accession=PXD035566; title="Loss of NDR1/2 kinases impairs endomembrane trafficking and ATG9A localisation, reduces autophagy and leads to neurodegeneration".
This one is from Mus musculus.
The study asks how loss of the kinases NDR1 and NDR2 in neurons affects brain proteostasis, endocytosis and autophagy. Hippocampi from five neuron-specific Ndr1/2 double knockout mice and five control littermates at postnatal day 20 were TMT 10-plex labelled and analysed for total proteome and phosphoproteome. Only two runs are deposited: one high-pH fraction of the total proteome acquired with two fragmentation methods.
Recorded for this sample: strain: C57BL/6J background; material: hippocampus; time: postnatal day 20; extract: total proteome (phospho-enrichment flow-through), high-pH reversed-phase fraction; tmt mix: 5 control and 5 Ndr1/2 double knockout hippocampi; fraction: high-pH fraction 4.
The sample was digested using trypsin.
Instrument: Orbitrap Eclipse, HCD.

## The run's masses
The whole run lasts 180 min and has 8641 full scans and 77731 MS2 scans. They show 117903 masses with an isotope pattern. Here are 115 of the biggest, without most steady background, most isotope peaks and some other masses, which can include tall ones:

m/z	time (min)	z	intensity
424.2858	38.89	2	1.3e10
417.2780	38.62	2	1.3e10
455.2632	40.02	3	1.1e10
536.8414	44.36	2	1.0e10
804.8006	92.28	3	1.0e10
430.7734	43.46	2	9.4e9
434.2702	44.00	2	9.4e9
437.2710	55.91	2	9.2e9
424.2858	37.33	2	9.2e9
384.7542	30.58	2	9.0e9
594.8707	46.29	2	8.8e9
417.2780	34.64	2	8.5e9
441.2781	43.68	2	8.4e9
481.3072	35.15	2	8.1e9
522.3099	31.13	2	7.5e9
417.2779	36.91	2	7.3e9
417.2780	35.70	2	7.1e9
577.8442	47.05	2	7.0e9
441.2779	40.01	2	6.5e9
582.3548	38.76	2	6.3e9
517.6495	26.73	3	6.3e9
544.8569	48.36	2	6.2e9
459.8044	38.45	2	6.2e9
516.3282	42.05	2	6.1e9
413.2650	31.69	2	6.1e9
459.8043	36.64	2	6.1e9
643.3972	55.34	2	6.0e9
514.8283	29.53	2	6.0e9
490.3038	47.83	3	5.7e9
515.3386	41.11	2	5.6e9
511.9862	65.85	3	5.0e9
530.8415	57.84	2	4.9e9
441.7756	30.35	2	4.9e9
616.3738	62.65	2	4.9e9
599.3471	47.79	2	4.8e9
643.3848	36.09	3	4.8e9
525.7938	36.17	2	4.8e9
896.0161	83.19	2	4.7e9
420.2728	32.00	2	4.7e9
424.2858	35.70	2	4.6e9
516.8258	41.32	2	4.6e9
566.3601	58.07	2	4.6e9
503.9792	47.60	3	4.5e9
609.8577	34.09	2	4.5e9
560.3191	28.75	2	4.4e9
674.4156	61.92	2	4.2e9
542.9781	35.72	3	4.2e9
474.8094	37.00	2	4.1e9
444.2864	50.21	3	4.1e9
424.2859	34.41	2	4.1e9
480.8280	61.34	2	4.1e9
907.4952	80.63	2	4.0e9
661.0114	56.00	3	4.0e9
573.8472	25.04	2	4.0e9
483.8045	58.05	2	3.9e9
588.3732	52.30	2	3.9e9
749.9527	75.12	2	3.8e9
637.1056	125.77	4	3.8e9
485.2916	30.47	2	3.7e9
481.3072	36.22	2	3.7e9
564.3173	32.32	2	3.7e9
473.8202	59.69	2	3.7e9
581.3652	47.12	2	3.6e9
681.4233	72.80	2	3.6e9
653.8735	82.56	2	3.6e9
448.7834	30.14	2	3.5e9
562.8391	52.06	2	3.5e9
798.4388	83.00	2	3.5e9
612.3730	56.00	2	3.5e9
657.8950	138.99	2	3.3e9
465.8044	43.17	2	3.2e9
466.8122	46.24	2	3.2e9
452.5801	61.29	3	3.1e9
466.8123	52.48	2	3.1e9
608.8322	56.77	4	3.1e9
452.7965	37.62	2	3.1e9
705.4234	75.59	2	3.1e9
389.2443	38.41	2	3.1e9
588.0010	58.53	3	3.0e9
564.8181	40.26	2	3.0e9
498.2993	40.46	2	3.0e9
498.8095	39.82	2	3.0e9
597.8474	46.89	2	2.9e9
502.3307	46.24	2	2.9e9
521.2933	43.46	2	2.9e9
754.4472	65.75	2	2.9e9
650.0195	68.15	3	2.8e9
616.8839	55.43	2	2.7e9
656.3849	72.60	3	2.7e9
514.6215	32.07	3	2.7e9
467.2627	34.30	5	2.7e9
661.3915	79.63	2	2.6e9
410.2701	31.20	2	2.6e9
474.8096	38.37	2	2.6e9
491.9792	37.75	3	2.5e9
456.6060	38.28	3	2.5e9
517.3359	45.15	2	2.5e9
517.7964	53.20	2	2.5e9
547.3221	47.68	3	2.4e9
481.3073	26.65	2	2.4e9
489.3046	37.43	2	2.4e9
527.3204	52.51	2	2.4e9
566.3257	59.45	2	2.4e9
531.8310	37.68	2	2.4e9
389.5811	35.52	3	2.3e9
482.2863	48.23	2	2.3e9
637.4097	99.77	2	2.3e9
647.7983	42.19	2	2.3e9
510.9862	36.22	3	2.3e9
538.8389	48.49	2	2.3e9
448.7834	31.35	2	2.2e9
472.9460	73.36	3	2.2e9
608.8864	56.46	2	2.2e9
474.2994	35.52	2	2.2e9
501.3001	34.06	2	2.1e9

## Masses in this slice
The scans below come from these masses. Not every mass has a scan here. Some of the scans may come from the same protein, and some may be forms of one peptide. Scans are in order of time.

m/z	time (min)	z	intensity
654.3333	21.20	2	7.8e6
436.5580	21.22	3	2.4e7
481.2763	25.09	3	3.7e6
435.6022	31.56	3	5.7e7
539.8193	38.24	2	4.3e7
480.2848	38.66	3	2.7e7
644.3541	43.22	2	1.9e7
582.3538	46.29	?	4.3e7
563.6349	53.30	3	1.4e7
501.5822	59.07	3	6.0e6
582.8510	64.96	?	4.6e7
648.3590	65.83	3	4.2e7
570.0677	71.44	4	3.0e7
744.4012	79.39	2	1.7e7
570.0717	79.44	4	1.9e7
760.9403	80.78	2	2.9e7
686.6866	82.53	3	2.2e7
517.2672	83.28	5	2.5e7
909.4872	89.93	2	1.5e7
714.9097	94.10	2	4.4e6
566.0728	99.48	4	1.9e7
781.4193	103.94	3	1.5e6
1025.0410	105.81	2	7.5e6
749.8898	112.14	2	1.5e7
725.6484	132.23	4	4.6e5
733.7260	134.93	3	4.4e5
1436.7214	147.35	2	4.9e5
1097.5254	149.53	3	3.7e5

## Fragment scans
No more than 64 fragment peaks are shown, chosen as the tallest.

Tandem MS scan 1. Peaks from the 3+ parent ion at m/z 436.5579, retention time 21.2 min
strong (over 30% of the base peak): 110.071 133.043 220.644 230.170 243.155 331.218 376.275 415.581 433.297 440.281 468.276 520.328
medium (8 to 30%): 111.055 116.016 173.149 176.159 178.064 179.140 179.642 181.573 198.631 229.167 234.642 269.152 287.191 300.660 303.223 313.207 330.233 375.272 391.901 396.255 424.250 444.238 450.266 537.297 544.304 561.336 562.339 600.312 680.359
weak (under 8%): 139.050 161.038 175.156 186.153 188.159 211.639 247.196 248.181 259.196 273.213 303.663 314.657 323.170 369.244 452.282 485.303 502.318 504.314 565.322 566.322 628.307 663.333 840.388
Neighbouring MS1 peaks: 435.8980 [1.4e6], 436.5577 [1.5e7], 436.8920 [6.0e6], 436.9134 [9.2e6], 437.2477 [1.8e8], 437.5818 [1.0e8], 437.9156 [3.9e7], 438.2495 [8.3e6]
Rank 1: [TMT6plex]-THC[Carbamidomethyl]C[Carbamidomethyl]SGK[TMT6plex]
Match probability: 0.99
From: Adhesion G protein-coupled receptor L3 (Adgrl3, Q80TS3)
Identified fragments:
110.071	Imm-H
133.043	Imm-C(cam)
230.170	intact tag
234.642	b2 2+
303.223	a1
314.657	b3 2+
331.218	b1
376.275	y1
433.297	y2
440.281	a2
450.266	b2-H2O
468.276	b2
502.318	y3-H2O
520.328	y3
600.312	a3
628.307	b3
663.333	y4-NH3
680.359	y4
840.388	y5

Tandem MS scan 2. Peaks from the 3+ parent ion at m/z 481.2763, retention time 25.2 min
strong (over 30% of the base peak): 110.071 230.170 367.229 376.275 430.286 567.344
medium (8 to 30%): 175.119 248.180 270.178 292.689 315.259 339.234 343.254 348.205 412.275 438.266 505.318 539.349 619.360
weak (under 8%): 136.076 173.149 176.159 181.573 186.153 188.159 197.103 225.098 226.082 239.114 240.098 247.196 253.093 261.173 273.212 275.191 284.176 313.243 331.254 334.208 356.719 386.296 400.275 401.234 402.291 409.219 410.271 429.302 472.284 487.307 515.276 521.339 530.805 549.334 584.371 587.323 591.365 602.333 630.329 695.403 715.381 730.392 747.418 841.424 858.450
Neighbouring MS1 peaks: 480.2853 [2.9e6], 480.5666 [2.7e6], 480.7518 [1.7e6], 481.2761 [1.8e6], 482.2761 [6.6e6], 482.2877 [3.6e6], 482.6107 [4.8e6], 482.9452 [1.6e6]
Rank 1: [TMT6plex]-ISHQQNEK[TMT6plex]
Match probability: 0.99
From: ATP-dependent RNA helicase DHX29 (Dhx29, Q6PGC1)
Identified fragments:
110.071	Imm-H
197.103	SH-CO internal
225.098	SH internal
230.170	intact tag
284.176	b3 2+
315.259	a1
343.254	b1
348.205	b4 2+
376.275	y1
402.291	a2
412.275	b2-H2O
430.286	b2
487.307	y2-H2O
505.318	y2
539.349	a3
549.334	b3-H2O
567.344	b3
602.333	y3-NH3
619.360	y3
695.403	b4
730.392	y4-NH3
747.418	y4
858.450	y5-NH3

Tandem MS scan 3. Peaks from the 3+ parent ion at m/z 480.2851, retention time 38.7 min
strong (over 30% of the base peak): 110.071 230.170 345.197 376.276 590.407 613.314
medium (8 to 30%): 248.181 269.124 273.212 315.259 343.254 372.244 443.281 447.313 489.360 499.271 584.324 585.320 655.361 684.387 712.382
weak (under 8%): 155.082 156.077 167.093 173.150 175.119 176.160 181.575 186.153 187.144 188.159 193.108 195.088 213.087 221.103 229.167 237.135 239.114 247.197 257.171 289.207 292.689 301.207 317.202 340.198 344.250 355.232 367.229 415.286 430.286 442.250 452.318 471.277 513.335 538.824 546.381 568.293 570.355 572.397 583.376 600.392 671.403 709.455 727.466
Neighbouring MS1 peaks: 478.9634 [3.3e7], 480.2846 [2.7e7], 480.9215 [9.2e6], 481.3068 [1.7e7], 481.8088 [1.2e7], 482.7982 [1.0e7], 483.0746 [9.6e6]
Rank 1: [TMT6plex]-DPGNVHTLK[TMT6plex]
Match probability: 0.99
From: Neurexin-2 (Nrxn2, E9Q7X7)
Identified fragments:
110.071	Imm-H
155.082	PG internal
221.103	HT-H2O internal
230.170	intact tag
237.135	VH internal
239.114	HT internal
269.124	PGN internal
317.202	a1
345.197	b1
355.232	y4-H2O 2+
376.276	y1
442.250	b2
471.277	a3
489.360	y2
499.271	b3
538.824	y8-H2O 2+
572.397	y3-H2O
585.320	a4
590.407	y3
613.314	b4
684.387	a5
709.455	y4-H2O
712.382	b5
727.466	y4

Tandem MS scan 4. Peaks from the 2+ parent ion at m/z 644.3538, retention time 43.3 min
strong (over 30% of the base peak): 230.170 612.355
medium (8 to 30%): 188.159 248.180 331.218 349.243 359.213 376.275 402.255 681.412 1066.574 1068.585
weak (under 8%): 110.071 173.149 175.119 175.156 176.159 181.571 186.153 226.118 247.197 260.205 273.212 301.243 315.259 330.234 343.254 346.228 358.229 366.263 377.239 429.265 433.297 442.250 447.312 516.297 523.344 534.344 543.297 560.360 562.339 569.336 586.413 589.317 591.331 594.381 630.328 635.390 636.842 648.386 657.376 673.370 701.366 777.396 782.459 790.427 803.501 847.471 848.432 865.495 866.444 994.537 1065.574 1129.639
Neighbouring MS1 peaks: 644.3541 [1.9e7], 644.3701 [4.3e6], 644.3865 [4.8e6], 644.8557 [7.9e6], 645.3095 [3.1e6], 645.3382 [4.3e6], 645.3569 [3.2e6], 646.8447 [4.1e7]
Rank 1: [TMT6plex]-EM[Oxidation]TSAFK[TMT6plex]
Match probability: 0.90
From: Methylcrotonoyl-CoA carboxylase subunit alpha, mitochondrial (Mccc1, Q99MR8)
Identified fragments:
230.170	intact tag
331.218	a1
359.213	b1
376.275	y1
442.250	b2-CH4SO
523.344	y2
543.297	b3-CH4SO
594.381	y3
612.355	precursor-CH4SO 2+
630.328	b4-CH4SO
681.412	y4
701.366	b5-CH4SO
782.459	y5
848.432	b6-CH4SO
865.495	y6-CH4SO

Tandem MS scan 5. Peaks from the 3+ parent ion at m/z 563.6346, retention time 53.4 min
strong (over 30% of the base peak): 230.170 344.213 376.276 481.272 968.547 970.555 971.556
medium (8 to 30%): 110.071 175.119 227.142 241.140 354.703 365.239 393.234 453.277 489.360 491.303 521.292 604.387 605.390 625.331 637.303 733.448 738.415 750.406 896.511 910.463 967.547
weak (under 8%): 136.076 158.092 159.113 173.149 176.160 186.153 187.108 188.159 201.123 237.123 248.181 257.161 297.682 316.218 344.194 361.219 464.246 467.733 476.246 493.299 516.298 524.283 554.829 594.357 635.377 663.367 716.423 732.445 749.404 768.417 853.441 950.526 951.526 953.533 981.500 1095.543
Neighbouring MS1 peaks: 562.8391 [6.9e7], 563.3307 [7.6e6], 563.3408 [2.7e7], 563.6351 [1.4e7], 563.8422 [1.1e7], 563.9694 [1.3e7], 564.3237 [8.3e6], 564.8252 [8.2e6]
Rank 1: [TMT6plex]-NHLNAGDITYSVR
Match probability: 0.99
From: Adhesion G protein-coupled receptor L3 (Adgrl3, Q80TS3)
Identified fragments:
110.071	Imm-H
136.076	Imm-Y
158.092	y1-NH3
175.119	y1
230.170	intact tag
241.140	b2 2+
257.161	y2-NH3
297.682	b3 2+
316.218	a1
344.194	y3-NH3
344.213	b1
354.703	b4 2+
361.219	y3
453.277	a2
464.246	b2-NH3
467.733	b7-NH3 2+
476.246	b7 2+
481.272	b2
524.283	y4
594.357	b3
625.331	y5
738.415	y6
853.441	y7
910.463	y8
981.500	y9
1095.543	y10

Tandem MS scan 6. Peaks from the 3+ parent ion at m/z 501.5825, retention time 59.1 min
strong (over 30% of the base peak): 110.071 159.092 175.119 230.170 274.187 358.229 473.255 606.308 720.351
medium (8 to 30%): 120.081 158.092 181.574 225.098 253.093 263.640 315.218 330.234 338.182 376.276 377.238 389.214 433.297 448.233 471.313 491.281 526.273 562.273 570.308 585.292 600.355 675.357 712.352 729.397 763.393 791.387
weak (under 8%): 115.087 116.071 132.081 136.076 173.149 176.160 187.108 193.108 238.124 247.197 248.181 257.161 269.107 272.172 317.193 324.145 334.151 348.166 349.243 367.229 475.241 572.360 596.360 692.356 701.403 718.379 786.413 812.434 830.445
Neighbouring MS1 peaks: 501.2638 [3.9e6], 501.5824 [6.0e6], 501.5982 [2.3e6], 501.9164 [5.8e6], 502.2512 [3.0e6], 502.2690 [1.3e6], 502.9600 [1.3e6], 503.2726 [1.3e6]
Rank 1: [TMT6plex]-FNDNAWHDVR
Match probability: 0.99
From: Neurexin-2 (Nrxn2, E9Q7X7)
Identified fragments:
110.071	Imm-H
120.081	Imm-F
158.092	y1-NH3
159.092	Imm-W
175.119	y1
225.098	HD-CO internal
230.170	intact tag
253.093	HD internal
257.161	y2-NH3
263.640	y4 2+
274.187	y2
324.145	WH internal
348.166	y5-NH3 2+
349.243	a1
377.238	b1
389.214	y3
491.281	b2
526.273	y4
606.308	b3
692.356	a4
712.352	y5
720.351	b4
763.393	a5
791.387	b5
Likely also present: [TMT6plex]-QDPFTVHMAAR/3 at m/z 501.26, with y3 317.193, y4 448.233, b2 473.255, b3 570.308, y5 585.292

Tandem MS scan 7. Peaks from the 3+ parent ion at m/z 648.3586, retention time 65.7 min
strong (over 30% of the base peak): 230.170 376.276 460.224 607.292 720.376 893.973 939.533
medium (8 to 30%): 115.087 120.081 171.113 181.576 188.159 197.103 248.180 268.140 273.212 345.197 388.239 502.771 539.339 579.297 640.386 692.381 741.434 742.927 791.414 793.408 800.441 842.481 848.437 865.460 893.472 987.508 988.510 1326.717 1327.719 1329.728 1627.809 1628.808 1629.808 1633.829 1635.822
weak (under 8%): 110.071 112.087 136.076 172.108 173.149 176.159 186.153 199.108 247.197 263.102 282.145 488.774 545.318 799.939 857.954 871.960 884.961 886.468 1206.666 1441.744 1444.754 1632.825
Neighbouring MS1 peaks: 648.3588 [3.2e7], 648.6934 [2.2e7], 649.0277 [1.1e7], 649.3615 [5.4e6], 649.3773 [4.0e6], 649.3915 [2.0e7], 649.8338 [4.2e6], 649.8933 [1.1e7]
Rank 1: [TMT6plex]-DDFIAGRPTTTYK[TMT6plex]
Match probability: 0.99
From: Adhesion G protein-coupled receptor L3 (Adgrl3, Q80TS3)
Identified fragments:
112.087	Imm-R-NH3
120.081	Imm-F
136.076	Imm-Y
171.113	PT-CO internal
199.108	PT internal
230.170	intact tag
263.102	DF internal
345.197	b1
376.276	y1
460.224	b2
502.771	b7 2+
539.339	y2
579.297	a3
607.292	b3
640.386	y3
692.381	a4
720.376	b4
741.434	y4
791.414	b5
799.939	y12 2+
842.481	y5
848.437	b6
939.533	y6
987.508	b7-NH3
988.510	b7-NH3 M+1
1206.666	y9-NH3

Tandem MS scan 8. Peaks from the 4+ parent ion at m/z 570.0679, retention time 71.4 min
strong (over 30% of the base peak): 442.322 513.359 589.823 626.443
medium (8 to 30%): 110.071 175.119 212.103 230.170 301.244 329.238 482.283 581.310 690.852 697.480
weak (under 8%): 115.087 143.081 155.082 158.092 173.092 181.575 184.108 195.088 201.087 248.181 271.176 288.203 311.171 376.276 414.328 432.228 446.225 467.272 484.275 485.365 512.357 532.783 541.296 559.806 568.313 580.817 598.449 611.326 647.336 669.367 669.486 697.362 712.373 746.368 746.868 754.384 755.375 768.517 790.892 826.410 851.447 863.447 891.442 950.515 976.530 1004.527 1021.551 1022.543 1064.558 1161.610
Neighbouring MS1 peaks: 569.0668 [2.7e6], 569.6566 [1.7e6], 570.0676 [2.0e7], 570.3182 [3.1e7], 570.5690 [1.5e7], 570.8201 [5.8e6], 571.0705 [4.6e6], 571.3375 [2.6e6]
Rank 1: [TMT6plex]-VLALAAESDPNVRTEGHLR
Match probability: 0.99
From: Neurexin-2 (Nrxn2, E9Q7X7)
Identified fragments:
110.071	Imm-H
115.087	AA-CO internal
143.081	AA internal
158.092	y1-NH3
173.092	AE-CO internal
175.119	y1
184.108	PN-CO internal
195.088	GH internal
201.087	AE internal
212.103	PN internal
230.170	intact tag
271.176	y2-NH3
288.203	y2
301.244	a1
311.171	PNV internal
329.238	b1
414.328	a2
442.322	b2
467.272	PNVR internal
482.283	y4
484.275	y8 2+
485.365	a3
513.359	b3
532.783	y9-NH3 2+
541.296	y9 2+
580.817	y10-H2O 2+
581.310	y10-NH3 2+
589.823	y10 2+
598.449	a4
611.326	y5
626.443	b4
647.336	y11 2+
669.486	a5
690.852	y12 2+
697.362	PNVRTE internal
697.480	b5
712.373	y6
746.368	y13-H2O 2+
746.868	y13-H2O 2+ M+1
755.375	y13 2+
768.517	b6
790.892	y14 2+
826.410	y15 2+
851.447	y7-NH3
950.515	y8-NH3
1064.558	y9-NH3
1161.610	y10-NH3

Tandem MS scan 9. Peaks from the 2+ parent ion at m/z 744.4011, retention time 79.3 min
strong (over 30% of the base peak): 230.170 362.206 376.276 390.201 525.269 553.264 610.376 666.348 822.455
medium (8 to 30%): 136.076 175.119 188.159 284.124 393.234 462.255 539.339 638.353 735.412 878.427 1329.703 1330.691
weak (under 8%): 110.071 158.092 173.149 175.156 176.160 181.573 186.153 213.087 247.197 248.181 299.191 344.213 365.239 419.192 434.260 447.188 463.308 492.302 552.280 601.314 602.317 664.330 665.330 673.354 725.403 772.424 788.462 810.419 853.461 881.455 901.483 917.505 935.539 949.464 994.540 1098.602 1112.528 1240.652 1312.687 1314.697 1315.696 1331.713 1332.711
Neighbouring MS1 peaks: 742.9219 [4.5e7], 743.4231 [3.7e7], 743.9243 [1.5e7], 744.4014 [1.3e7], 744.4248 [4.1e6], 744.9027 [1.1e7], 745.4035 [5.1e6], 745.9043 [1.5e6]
Rank 1: [TMT6plex]-C[Carbamidomethyl]YLPDAYK[TMT6plex]
Match probability: 0.99
From: Adhesion G protein-coupled receptor L3 (Adgrl3, Q80TS3)
Identified fragments:
136.076	Imm-Y
213.087	PD internal
230.170	intact tag
284.124	PDA internal
362.206	a1
376.276	y1
390.201	b1
447.188	PDAY internal
525.269	a2
539.339	y2
553.264	b2
610.376	y3
638.353	a3
666.348	b3
725.403	y4
822.455	y5
878.427	b5
935.539	y6
949.464	b6
1098.602	y7
1112.528	b7

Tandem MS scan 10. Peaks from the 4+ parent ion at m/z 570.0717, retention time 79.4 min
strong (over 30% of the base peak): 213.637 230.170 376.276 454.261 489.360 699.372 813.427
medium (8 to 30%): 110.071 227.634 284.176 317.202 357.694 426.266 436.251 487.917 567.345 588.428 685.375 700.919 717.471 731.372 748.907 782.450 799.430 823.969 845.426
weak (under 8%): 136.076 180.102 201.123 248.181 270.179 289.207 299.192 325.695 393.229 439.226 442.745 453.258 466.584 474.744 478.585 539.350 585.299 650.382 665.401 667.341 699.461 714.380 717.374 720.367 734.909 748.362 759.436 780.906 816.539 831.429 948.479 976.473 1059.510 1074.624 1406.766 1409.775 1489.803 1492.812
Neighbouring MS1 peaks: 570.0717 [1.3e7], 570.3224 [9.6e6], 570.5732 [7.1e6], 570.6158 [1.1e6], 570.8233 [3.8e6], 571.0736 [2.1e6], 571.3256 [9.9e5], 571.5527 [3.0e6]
Rank 1: [TMT6plex]-SHLM[Oxidation]YAVREEVEVLK[TMT6plex]
Match probability: 0.99
From: TSC22 domain family protein 1 (Tsc22d1, P62500) (or a close relative)
Identified fragments:
110.071	Imm-H
136.076	Imm-Y
227.634	b2 2+
230.170	intact tag
284.176	b3 2+
289.207	a1
317.202	b1
357.694	b4 2+
376.276	y1
426.266	a2
436.251	b2-H2O
439.226	b5 2+
454.261	b2
474.744	b6 2+
487.917	b10 3+
489.360	y2
539.350	a3
567.345	b3
588.428	y3
650.382	b4-CH4SO
665.401	y9 2+
699.461	y4-H2O
700.919	y10 2+
714.380	b4
717.471	y4
731.372	b10 2+
780.906	b11 2+
782.450	y11 2+
816.539	y5
845.426	b12 2+
948.479	b6
1074.624	y7

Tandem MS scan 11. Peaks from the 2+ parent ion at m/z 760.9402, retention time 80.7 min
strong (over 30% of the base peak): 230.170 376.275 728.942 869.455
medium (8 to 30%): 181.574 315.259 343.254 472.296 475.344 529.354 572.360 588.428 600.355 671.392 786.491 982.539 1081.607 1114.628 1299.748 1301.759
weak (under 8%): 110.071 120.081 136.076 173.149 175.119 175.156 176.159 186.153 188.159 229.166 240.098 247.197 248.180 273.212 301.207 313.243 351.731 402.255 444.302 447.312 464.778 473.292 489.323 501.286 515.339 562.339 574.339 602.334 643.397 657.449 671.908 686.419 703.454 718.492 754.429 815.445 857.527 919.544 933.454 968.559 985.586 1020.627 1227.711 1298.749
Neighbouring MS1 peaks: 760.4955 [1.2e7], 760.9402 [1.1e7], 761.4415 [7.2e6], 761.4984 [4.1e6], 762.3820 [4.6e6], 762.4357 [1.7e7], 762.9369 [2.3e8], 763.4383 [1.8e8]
Rank 1: [TMT6plex]-IEQAM[Oxidation]DLVK[TMT6plex]
Match probability: 0.99
From: TSC22 domain family protein 1 (Tsc22d1, P62500) (or a close relative)
Identified fragments:
230.170	intact tag
315.259	a1
343.254	b1
376.275	y1
444.302	a2
472.296	b2
475.344	y2
572.360	a3
588.428	y3
600.355	b3
643.397	a4
671.392	b4
703.454	y4
728.942	precursor-CH4SO 2+
754.429	b5-CH4SO
786.491	y5-CH4SO
857.527	y6-CH4SO
869.455	b6-CH4SO
933.454	b6
982.539	b7-CH4SO
985.586	y7-CH4SO
1081.607	b8-CH4SO
1114.628	y8-CH4SO

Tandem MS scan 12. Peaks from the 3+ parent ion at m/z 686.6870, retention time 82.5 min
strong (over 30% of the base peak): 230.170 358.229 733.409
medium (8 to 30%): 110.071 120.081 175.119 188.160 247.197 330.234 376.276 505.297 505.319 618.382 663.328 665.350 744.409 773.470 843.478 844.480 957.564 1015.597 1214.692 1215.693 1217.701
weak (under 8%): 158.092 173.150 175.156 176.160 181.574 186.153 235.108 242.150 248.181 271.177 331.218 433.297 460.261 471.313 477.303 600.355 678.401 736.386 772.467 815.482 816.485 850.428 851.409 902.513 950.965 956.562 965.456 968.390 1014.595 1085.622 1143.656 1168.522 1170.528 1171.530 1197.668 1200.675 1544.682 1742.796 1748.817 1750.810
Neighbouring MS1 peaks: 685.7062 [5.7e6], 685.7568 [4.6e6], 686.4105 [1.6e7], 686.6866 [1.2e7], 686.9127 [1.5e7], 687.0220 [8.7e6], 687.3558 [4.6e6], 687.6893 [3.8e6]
Rank 1: [TMT6plex]-QFLDFGRDNAC[Carbamidomethyl]EK[TMT6plex]
Match probability: 0.99
From: [Pyruvate dehydrogenase (acetyl-transferring)] kinase isozyme 3, mitochondrial (Pdk3, Q922H2)
Identified fragments:
120.081	Imm-F
230.170	intact tag
330.234	a1
358.229	b1
376.276	y1
477.303	a2
505.297	b2
505.319	y2
618.382	b3
663.328	y9 2+
665.350	y3
733.409	b4
736.386	y4
850.428	y5
965.456	y6
Likely also present: [TMT6plex]-QLESGVLQIR/2 at m/z 686.41, with y1 175.119, b2 471.313, b3 600.355, b5 744.409, y7 772.467, b6 843.478, b7 956.562, y9 1014.595

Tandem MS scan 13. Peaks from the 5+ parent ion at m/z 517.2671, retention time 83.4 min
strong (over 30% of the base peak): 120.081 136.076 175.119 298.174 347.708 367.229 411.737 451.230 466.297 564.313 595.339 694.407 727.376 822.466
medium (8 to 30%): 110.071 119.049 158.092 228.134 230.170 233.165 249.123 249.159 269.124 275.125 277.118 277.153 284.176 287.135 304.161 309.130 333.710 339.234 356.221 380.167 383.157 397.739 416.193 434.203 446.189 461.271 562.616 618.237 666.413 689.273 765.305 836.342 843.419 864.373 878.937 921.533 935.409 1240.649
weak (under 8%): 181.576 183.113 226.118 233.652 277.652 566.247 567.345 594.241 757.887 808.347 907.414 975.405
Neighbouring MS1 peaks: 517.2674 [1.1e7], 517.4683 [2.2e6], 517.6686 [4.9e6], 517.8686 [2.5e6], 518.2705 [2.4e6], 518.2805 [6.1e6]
Rank 1: [TMT6plex]-HVEVQVFGDHHGNAVYLFER
Match probability: 0.99
From: Methylcrotonoyl-CoA carboxylase subunit alpha, mitochondrial (Mccc1, Q99MR8)
Identified fragments:
110.071	Imm-H
120.081	Imm-F
136.076	Imm-Y
158.092	y1-NH3
175.119	y1
226.118	y3 2+
228.134	VQ internal
230.170	intact tag
233.652	b2 2+
249.123	FE-CO internal
249.159	YL-CO internal
275.125	HH internal
277.118	FE internal
277.153	YL internal
287.135	y2-NH3
298.174	b3 2+
304.161	y2
309.130	HGN internal
339.234	a1
347.708	b4 2+
367.229	b1
380.167	HGNA internal
411.737	b5 2+
434.203	y3-NH3
446.189	HHGN internal
451.230	y3
461.271	b6 2+
466.297	b2
562.616	b13 3+
564.313	y4
567.345	a3
595.339	b3
666.413	a4
694.407	b4
727.376	y5
757.887	b11 2+
822.466	b5
843.419	b13 2+
878.937	b14 2+
921.533	b6
1240.649	b9

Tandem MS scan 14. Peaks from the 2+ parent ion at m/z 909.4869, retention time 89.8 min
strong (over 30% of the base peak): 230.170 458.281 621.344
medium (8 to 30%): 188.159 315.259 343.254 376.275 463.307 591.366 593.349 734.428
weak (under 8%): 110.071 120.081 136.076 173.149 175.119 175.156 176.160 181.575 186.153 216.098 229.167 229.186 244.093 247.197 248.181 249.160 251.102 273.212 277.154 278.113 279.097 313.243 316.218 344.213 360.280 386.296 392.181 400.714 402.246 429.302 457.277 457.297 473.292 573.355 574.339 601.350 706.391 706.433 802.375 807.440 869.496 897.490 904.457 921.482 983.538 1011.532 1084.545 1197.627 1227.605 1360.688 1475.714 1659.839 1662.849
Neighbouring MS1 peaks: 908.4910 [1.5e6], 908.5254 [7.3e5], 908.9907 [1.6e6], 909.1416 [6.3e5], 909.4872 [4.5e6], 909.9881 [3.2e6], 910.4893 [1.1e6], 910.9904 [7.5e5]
Rank 1: [TMT6plex]-IDYIYNTDQSK[TMT6plex]
Match probability: 0.99
From: Adhesion G protein-coupled receptor L3 (Adgrl3, Q80TS3)
Identified fragments:
136.076	Imm-Y
216.098	NT internal
230.170	intact tag
244.093	DQ internal
249.160	YI-CO internal
251.102	DY-CO internal
277.154	YI internal
278.113	YN internal
279.097	DY internal
315.259	a1
343.254	b1
376.275	y1
392.181	DYI internal
458.281	b2
463.307	y2
573.355	y3-H2O
574.339	y3-NH3
591.366	y3
593.349	a3
621.344	b3
706.391	y4
706.433	a4
734.428	b4
807.440	y5
869.496	a5
897.490	b5
904.457	y6-NH3
921.482	y6
983.538	a6
1011.532	b6
1084.545	y7
1197.627	y8
1227.605	b8
1360.688	y9
1475.714	y10

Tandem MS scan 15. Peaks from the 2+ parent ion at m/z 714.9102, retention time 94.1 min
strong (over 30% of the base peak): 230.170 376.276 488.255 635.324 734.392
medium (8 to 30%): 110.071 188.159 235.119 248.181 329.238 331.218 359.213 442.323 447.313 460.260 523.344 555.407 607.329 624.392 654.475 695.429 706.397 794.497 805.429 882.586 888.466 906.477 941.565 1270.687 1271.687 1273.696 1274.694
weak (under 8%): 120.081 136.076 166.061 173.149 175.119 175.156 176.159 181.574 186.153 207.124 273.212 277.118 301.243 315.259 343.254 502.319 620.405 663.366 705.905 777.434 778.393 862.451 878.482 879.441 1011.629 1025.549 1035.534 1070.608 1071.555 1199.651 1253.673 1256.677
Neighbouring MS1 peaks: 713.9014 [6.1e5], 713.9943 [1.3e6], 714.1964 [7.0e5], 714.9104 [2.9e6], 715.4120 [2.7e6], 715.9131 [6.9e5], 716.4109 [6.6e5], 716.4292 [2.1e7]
Rank 1: [TMT6plex]-EEFVATFK[TMT6plex]
Match probability: 0.99
From: Neurexin-2 (Nrxn2, E9Q7X7)
Identified fragments:
120.081	Imm-F
230.170	intact tag
277.118	EF internal
331.218	a1
359.213	b1
376.276	y1
460.260	a2
488.255	b2
523.344	y2
607.329	a3
624.392	y3
635.324	b3
695.429	y4
705.905	precursor-H2O 2+
706.397	precursor-NH3 2+
734.392	b4
777.434	a5
794.497	y5
805.429	b5
878.482	a6
888.466	b6-H2O
906.477	b6
941.565	y6
1035.534	b7-H2O
1070.608	y7

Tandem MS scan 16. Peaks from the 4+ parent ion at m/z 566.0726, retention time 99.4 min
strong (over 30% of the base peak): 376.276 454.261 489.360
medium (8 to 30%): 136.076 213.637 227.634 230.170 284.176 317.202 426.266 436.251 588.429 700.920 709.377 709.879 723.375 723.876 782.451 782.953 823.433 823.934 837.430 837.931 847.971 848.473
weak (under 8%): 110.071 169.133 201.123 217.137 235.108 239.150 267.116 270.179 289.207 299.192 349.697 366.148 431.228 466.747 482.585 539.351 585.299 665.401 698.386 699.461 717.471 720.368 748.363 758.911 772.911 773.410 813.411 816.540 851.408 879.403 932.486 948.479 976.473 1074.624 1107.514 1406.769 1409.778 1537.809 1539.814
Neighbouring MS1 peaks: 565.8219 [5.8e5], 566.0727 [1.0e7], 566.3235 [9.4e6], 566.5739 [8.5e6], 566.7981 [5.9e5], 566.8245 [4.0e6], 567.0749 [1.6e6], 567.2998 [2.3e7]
Relative to scan 10, the neutral mass is about 16.00 Da lighter. Recurring here: that scan's y2, y3, y4, y5, y7, y9 2+, y10 2+ and y11 2+. Moved by the same mass, divided by the ion's charge: scan 10's b4 to 698.386, b4 2+ to 349.697, b5 2+ to 431.228, b6 to 932.486, b6 2+ to 466.747.
Rank 1: [TMT6plex]-SHLMYAVREEVEVLK[TMT6plex]
Match probability: 0.99
From: TSC22 domain family protein 1 (Tsc22d1, P62500) (or a close relative)
Identified fragments:
110.071	Imm-H
136.076	Imm-Y
227.634	b2 2+
230.170	intact tag
235.108	YA internal
284.176	b3 2+
289.207	a1
317.202	b1
349.697	b4 2+
366.148	MYA internal
376.276	y1
426.266	a2
431.228	b5 2+
436.251	b2-H2O
454.261	b2
466.747	b6 2+
482.585	b10 3+
489.360	y2
539.351	a3
588.429	y3
665.401	y9 2+
698.386	b4
699.461	y4-H2O
700.920	y10 2+
717.471	y4
723.375	b10 2+
723.876	b10 2+ M+1
772.911	b11 2+
773.410	b11 2+ M+1
782.451	y11 2+
782.953	y11 2+ M+1
816.540	y5
837.430	b12 2+
837.931	b12 2+ M+1
847.971	y12 2+
848.473	y12 2+ M+1
932.486	b6
1074.624	y7

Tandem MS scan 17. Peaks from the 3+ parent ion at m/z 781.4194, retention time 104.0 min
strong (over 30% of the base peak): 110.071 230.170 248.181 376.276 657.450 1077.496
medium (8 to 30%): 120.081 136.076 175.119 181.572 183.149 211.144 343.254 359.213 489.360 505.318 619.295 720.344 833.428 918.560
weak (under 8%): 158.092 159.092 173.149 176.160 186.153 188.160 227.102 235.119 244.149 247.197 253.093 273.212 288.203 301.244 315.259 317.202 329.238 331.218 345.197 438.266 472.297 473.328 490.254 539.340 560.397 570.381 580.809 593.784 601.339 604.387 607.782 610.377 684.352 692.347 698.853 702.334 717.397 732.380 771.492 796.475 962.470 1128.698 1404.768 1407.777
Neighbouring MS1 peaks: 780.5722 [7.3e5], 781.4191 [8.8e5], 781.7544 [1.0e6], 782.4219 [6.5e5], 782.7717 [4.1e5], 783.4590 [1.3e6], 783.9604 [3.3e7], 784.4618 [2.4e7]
Rank 1: [TMT6plex]-EMETLEDHPIFNPAIK[TMT6plex]
Match probability: 0.99
From: ATP-dependent RNA helicase DHX29 (Dhx29, Q6PGC1)
Identified fragments:
110.071	Imm-H
120.081	Imm-F
183.149	PI-CO internal
211.144	PI internal
230.170	intact tag
235.119	HP internal
253.093	DH internal
331.218	a1
359.213	b1
376.276	y1
489.360	y2
490.254	b2
560.397	y3
607.782	b8 2+
619.295	b3
657.450	y4
692.347	a4
702.334	b4-H2O
720.344	b4
771.492	y5
833.428	b5
918.560	y6
962.470	b6
1077.496	b7
1128.698	y8

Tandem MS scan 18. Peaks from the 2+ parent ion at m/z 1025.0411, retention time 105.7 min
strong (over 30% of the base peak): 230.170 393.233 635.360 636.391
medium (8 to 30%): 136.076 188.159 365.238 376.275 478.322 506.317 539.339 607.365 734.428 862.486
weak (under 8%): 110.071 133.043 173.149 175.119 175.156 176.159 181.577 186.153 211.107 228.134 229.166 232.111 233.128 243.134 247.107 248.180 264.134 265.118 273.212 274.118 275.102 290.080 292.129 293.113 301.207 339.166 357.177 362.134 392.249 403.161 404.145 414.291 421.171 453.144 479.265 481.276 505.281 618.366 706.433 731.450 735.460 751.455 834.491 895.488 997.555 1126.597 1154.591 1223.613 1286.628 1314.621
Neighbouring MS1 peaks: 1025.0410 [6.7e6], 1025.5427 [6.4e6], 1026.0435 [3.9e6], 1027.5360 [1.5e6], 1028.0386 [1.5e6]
Rank 1: [TMT6plex]-YLEVQYEC[Carbamidomethyl]VPYK[TMT6plex]
Match probability: 0.99
From: Adhesion G protein-coupled receptor L3 (Adgrl3, Q80TS3)
Identified fragments:
133.043	Imm-C(cam)
136.076	Imm-Y
228.134	VQ internal
230.170	intact tag
243.134	LE internal
264.134	QY-CO internal
265.118	YE-CO internal
275.102	YE-H2O internal
290.080	EC[Carbamidomethyl] internal
292.129	QY internal
293.113	YE internal
339.166	EVQ-H2O internal
357.177	EVQ internal
365.238	a1
376.275	y1
393.233	b1
403.161	QYE-H2O internal
421.171	QYE internal
453.144	YEC[Carbamidomethyl] internal
478.322	a2
506.317	b2
539.339	y2
607.365	a3
635.360	b3
636.391	y3
706.433	a4
734.428	b4
735.460	y4
834.491	a5
862.486	b5
895.488	y5
1126.597	a7
1154.591	b7
1286.628	a8
1314.621	b8

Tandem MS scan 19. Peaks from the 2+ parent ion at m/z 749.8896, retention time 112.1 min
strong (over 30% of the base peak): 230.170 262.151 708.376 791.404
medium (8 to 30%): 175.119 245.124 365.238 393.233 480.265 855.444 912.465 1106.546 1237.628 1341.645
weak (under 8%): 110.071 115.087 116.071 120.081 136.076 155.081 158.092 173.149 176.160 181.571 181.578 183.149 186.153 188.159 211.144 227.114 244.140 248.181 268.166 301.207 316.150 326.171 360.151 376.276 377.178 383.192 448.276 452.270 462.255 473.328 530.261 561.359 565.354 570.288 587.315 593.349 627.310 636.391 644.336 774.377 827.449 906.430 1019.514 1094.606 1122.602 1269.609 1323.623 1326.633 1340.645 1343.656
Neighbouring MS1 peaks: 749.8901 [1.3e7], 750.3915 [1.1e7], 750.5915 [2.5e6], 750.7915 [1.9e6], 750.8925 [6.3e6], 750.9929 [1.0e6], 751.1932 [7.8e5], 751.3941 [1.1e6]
Rank 1: [TMT6plex]-YSLDFGPLDSR
Match probability: 0.99
From: Adhesion G protein-coupled receptor L3 (Adgrl3, Q80TS3)
Identified fragments:
120.081	Imm-F
136.076	Imm-Y
155.081	GP internal
158.092	y1-NH3
175.119	y1
183.149	PL-CO internal
211.144	PL internal
230.170	intact tag
244.140	y2-H2O
245.124	y2-NH3
262.151	y2
268.166	GPL internal
316.150	SLD internal
326.171	PLD internal
360.151	y3-NH3
365.238	a1
377.178	y3
383.192	GPLD internal
393.233	b1
452.270	a2
462.255	b2-H2O
480.265	b2
565.354	a3
570.288	y5-NH3
587.315	y5
593.349	b3
627.310	y6-NH3
644.336	y6
708.376	b4
774.377	y7-NH3
791.404	y7
827.449	a5
855.444	b5
906.430	y8
912.465	b6
1019.514	y9
1094.606	a8
1106.546	y10
1122.602	b8
1237.628	b9

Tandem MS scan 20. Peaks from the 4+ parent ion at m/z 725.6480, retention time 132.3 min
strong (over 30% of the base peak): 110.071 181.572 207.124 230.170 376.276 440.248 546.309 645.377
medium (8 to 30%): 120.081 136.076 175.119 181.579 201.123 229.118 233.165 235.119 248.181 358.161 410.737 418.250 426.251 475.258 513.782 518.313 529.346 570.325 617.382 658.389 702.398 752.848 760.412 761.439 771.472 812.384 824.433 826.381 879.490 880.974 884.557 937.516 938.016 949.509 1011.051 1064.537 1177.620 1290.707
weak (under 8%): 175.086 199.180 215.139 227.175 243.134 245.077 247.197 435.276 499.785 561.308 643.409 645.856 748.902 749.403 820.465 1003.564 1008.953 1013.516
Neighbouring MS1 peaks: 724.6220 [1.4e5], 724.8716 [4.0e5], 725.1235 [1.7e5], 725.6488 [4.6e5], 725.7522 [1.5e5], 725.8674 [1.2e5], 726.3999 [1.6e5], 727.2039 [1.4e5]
Rank 1: [TMT6plex]-STQVPHFLLEDLLLDEC[Carbamidomethyl]GARK[TMT6plex]
Match probability: 0.99
From: ATP-dependent RNA helicase DHX29 (Dhx29, Q6PGC1)
Identified fragments:
110.071	Imm-H
120.081	Imm-F
199.180	LL-CO internal
201.123	DL-CO internal
207.124	PH-CO internal
215.139	LE-CO internal
227.175	LL internal
229.118	DL internal
230.170	intact tag
235.119	PH internal
243.134	LE internal
245.077	ED internal
358.161	LED internal
376.276	y1
410.737	y5 2+
418.250	b2
440.248	b6 2+
475.258	y6 2+
513.782	b7 2+
518.313	a3
546.309	b3
570.325	b8 2+
617.382	a4
643.409	y4-NH3
645.377	b4
645.856	y9 2+
702.398	y10 2+
748.902	b11 2+
749.403	b11 2+ M+1
820.465	y5
824.433	y12 2+
879.490	b6
880.974	y13 2+
937.516	y14 2+
938.016	y14 2+ M+1
949.509	y6
1011.051	y15 2+
1064.537	y7
1177.620	y8
1290.707	y9

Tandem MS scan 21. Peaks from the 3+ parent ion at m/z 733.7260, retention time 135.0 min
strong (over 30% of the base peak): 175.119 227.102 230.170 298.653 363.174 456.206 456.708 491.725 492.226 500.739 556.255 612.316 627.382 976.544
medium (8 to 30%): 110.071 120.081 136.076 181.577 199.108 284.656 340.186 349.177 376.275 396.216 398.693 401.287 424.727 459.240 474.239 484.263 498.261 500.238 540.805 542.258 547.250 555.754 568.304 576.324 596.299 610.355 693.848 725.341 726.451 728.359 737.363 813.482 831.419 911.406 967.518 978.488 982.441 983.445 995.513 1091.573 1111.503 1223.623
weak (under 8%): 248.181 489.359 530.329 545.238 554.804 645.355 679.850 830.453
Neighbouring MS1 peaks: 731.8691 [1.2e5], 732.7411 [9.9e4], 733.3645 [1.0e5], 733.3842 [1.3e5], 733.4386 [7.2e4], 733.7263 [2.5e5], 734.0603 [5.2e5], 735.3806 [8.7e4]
Rank 1: [TMT6plex]-ERFEGFLDYSVPEILR
Match probability: 0.98
From: ATP-dependent RNA helicase DHX29 (Dhx29, Q6PGC1)
Identified fragments:
120.081	Imm-F
136.076	Imm-Y
175.119	y1
230.170	intact tag
340.186	PEI internal
396.216	b4 2+
401.287	y3
424.727	b5 2+
498.261	b6 2+
530.329	y4
554.804	b7 2+
610.355	y5-NH3
612.316	b8 2+
627.382	y5
645.355	b3-NH3
693.848	b9 2+
726.451	y6
728.359	b10-H2O 2+
737.363	b10 2+
813.482	y7
831.419	b5-NH3
967.518	a6
976.544	y8
978.488	b6-NH3
995.513	b6
1091.573	y9
1223.623	b8

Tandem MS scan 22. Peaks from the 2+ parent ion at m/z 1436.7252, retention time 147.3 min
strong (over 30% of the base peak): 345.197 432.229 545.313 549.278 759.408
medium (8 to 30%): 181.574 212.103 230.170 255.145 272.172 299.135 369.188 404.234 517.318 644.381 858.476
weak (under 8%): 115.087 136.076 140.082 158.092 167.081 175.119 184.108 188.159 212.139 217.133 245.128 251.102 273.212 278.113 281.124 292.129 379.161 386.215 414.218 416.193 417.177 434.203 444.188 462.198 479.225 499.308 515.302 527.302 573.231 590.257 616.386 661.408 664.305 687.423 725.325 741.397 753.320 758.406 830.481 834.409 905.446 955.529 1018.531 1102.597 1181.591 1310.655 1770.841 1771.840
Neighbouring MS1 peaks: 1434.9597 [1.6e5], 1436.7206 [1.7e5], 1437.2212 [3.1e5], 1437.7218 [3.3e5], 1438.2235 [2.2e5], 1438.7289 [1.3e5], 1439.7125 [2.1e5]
Rank 1: [TMT6plex]-DSLVDVPFPNSYQYIAAVDYNPR
Match probability: 0.99
From: Adhesion G protein-coupled receptor L3 (Adgrl3, Q80TS3)
Identified fragments:
136.076	Imm-Y
158.092	y1-NH3
175.119	y1
184.108	PN-CO internal
212.103	PN internal
217.133	PF-CO internal
230.170	intact tag
245.128	PF internal
251.102	SY internal
255.145	y2-NH3
272.172	y2
278.113	YN internal
281.124	PNS-H2O internal
292.129	YQ internal
299.135	PNS internal
345.197	b1
369.188	y3-NH3
379.161	SYQ internal
386.215	y3
404.234	a2
414.218	b2-H2O
432.229	b2
462.198	PNSY internal
517.318	a3
527.302	b3-H2O
545.313	b3
549.278	y4
590.257	PNSYQ internal
616.386	a4
644.381	b4
664.305	y5
741.397	b5-H2O
753.320	PNSYQY internal
759.408	b5
830.481	a6
834.409	y7
858.476	b6
905.446	y8
955.529	b7
1018.531	y9
1102.597	b8
1181.591	y10
1770.841	y15
1771.840	y15 M+1

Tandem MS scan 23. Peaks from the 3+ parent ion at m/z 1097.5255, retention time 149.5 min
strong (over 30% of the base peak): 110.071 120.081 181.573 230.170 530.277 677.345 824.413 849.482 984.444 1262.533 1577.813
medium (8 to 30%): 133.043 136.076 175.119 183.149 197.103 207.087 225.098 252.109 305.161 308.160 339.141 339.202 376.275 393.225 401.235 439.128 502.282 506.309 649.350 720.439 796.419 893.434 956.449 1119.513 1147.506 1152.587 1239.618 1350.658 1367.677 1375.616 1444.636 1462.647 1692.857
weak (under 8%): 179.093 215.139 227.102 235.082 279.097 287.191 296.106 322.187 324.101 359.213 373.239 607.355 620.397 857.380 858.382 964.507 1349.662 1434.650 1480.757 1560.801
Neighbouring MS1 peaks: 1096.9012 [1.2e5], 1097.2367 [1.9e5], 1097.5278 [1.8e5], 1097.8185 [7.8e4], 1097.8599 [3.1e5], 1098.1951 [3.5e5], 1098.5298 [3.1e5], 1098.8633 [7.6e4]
Rank 1: [TMT6plex]-GNEFFC[Carbamidomethyl]YDLSHNPIQSSTDEITLAFR
Match probability: 0.99
From: Neurexin-2 (Nrxn2, E9Q7X7)
Identified fragments:
110.071	Imm-H
120.081	Imm-F
133.043	Imm-C(cam)
136.076	Imm-Y
175.119	y1
197.103	SH-CO internal
207.087	SH-H2O internal
215.139	IT internal
225.098	SH internal
230.170	intact tag
252.109	HN internal
279.097	YD internal
287.191	b1
296.106	C[Carbamidomethyl]Y-CO internal
305.161	y2-NH3
322.187	y2
324.101	C[Carbamidomethyl]Y internal
339.141	SHN internal
339.202	PIQ internal
373.239	a2
393.225	y3
401.235	b2
439.128	C[Carbamidomethyl]YD internal
502.282	a3
506.309	y4
530.277	b3
607.355	y5
649.350	a4
677.345	b4
720.439	y6
796.419	a5
824.413	b5
849.482	y7
857.380	b12 2+
956.449	a6
964.507	y8
984.444	b6
1119.513	a7
1147.506	b7
1152.587	y10
1239.618	y11
1262.533	b8
1349.662	y12-H2O
1350.658	y12-NH3
1367.677	y12
1375.616	b9
1434.650	a10
1444.636	b10-H2O
1462.647	b10
1480.757	y13
1560.801	y14-NH3
1577.813	y14

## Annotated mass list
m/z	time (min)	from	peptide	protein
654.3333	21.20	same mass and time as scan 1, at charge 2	[TMT6plex]-THC[Carbamidomethyl]C[Carbamidomethyl]SGK[TMT6plex]	Adgrl3
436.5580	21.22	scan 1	[TMT6plex]-THC[Carbamidomethyl]C[Carbamidomethyl]SGK[TMT6plex]	Adgrl3
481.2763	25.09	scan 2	[TMT6plex]-ISHQQNEK[TMT6plex]	Dhx29
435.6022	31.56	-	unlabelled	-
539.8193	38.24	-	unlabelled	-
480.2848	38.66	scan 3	[TMT6plex]-DPGNVHTLK[TMT6plex]	Nrxn2
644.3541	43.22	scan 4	[TMT6plex]-EM[Oxidation]TSAFK[TMT6plex]	Mccc1
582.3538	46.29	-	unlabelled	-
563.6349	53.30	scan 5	[TMT6plex]-NHLNAGDITYSVR	Adgrl3
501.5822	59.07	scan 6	[TMT6plex]-FNDNAWHDVR	Nrxn2
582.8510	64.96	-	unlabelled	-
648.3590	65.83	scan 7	[TMT6plex]-DDFIAGRPTTTYK[TMT6plex]	Adgrl3
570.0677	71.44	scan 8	[TMT6plex]-VLALAAESDPNVRTEGHLR	Nrxn2
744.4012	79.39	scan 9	[TMT6plex]-C[Carbamidomethyl]YLPDAYK[TMT6plex]	Adgrl3
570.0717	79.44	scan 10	[TMT6plex]-SHLM[Oxidation]YAVREEVEVLK[TMT6plex]	Tsc22d1 (or a close relative)
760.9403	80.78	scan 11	[TMT6plex]-IEQAM[Oxidation]DLVK[TMT6plex]	Tsc22d1 (or a close relative)
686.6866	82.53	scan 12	[TMT6plex]-QFLDFGRDNAC[Carbamidomethyl]EK[TMT6plex]	Pdk3
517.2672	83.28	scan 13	[TMT6plex]-HVEVQVFGDHHGNAVYLFER	Mccc1
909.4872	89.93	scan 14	[TMT6plex]-IDYIYNTDQSK[TMT6plex]	Adgrl3
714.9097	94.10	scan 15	[TMT6plex]-EEFVATFK[TMT6plex]	Nrxn2
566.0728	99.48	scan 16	[TMT6plex]-SHLMYAVREEVEVLK[TMT6plex]	Tsc22d1 (or a close relative)
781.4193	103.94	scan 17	[TMT6plex]-EMETLEDHPIFNPAIK[TMT6plex]	Dhx29
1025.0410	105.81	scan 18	[TMT6plex]-YLEVQYEC[Carbamidomethyl]VPYK[TMT6plex]	Adgrl3
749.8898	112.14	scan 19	[TMT6plex]-YSLDFGPLDSR	Adgrl3
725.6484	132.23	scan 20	[TMT6plex]-STQVPHFLLEDLLLDEC[Carbamidomethyl]GARK[TMT6plex]	Dhx29
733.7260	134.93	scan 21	[TMT6plex]-ERFEGFLDYSVPEILR	Dhx29
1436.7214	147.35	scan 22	[TMT6plex]-DSLVDVPFPNSYQYIAAVDYNPR	Adgrl3
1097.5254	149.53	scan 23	[TMT6plex]-GNEFFC[Carbamidomethyl]YDLSHNPIQSSTDEITLAFR	Nrxn2

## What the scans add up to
- Scans 1, 5, 7, 9, 14, 18, 19 and 22: 8 peptides of Adhesion G protein-coupled receptor L3 (Adgrl3, Q80TS3). These scans cover residues 146-153, 184-195, 257-269, 407-440, 455-465, 649-661 and 1208-1214 of its 1537 residues.
- Scans 2, 17, 20 and 21: 4 peptides of ATP-dependent RNA helicase DHX29 (Dhx29, Q6PGC1). These scans cover residues 301-324, 601-621 and 996-1011 of its 1365 residues.
- Scans 3, 6, 8, 15 and 23: 5 peptides of Neurexin-2 (Nrxn2, E9Q7X7). These scans cover residues 286-319, 368-377, 1009-1017 and 1320-1338 of its 1710 residues.
- Scans 4 and 13: 2 peptides of Methylcrotonoyl-CoA carboxylase subunit alpha, mitochondrial (Mccc1, Q99MR8). These scans cover residues 251-270 and 517-523 of its 717 residues.
- Scans 10, 11 and 16: 2 peptides of TSC22 domain family protein 1 (Tsc22d1, P62500). These scans cover residues 988-1011 of its 1077 residues. Each could also come from a close relative.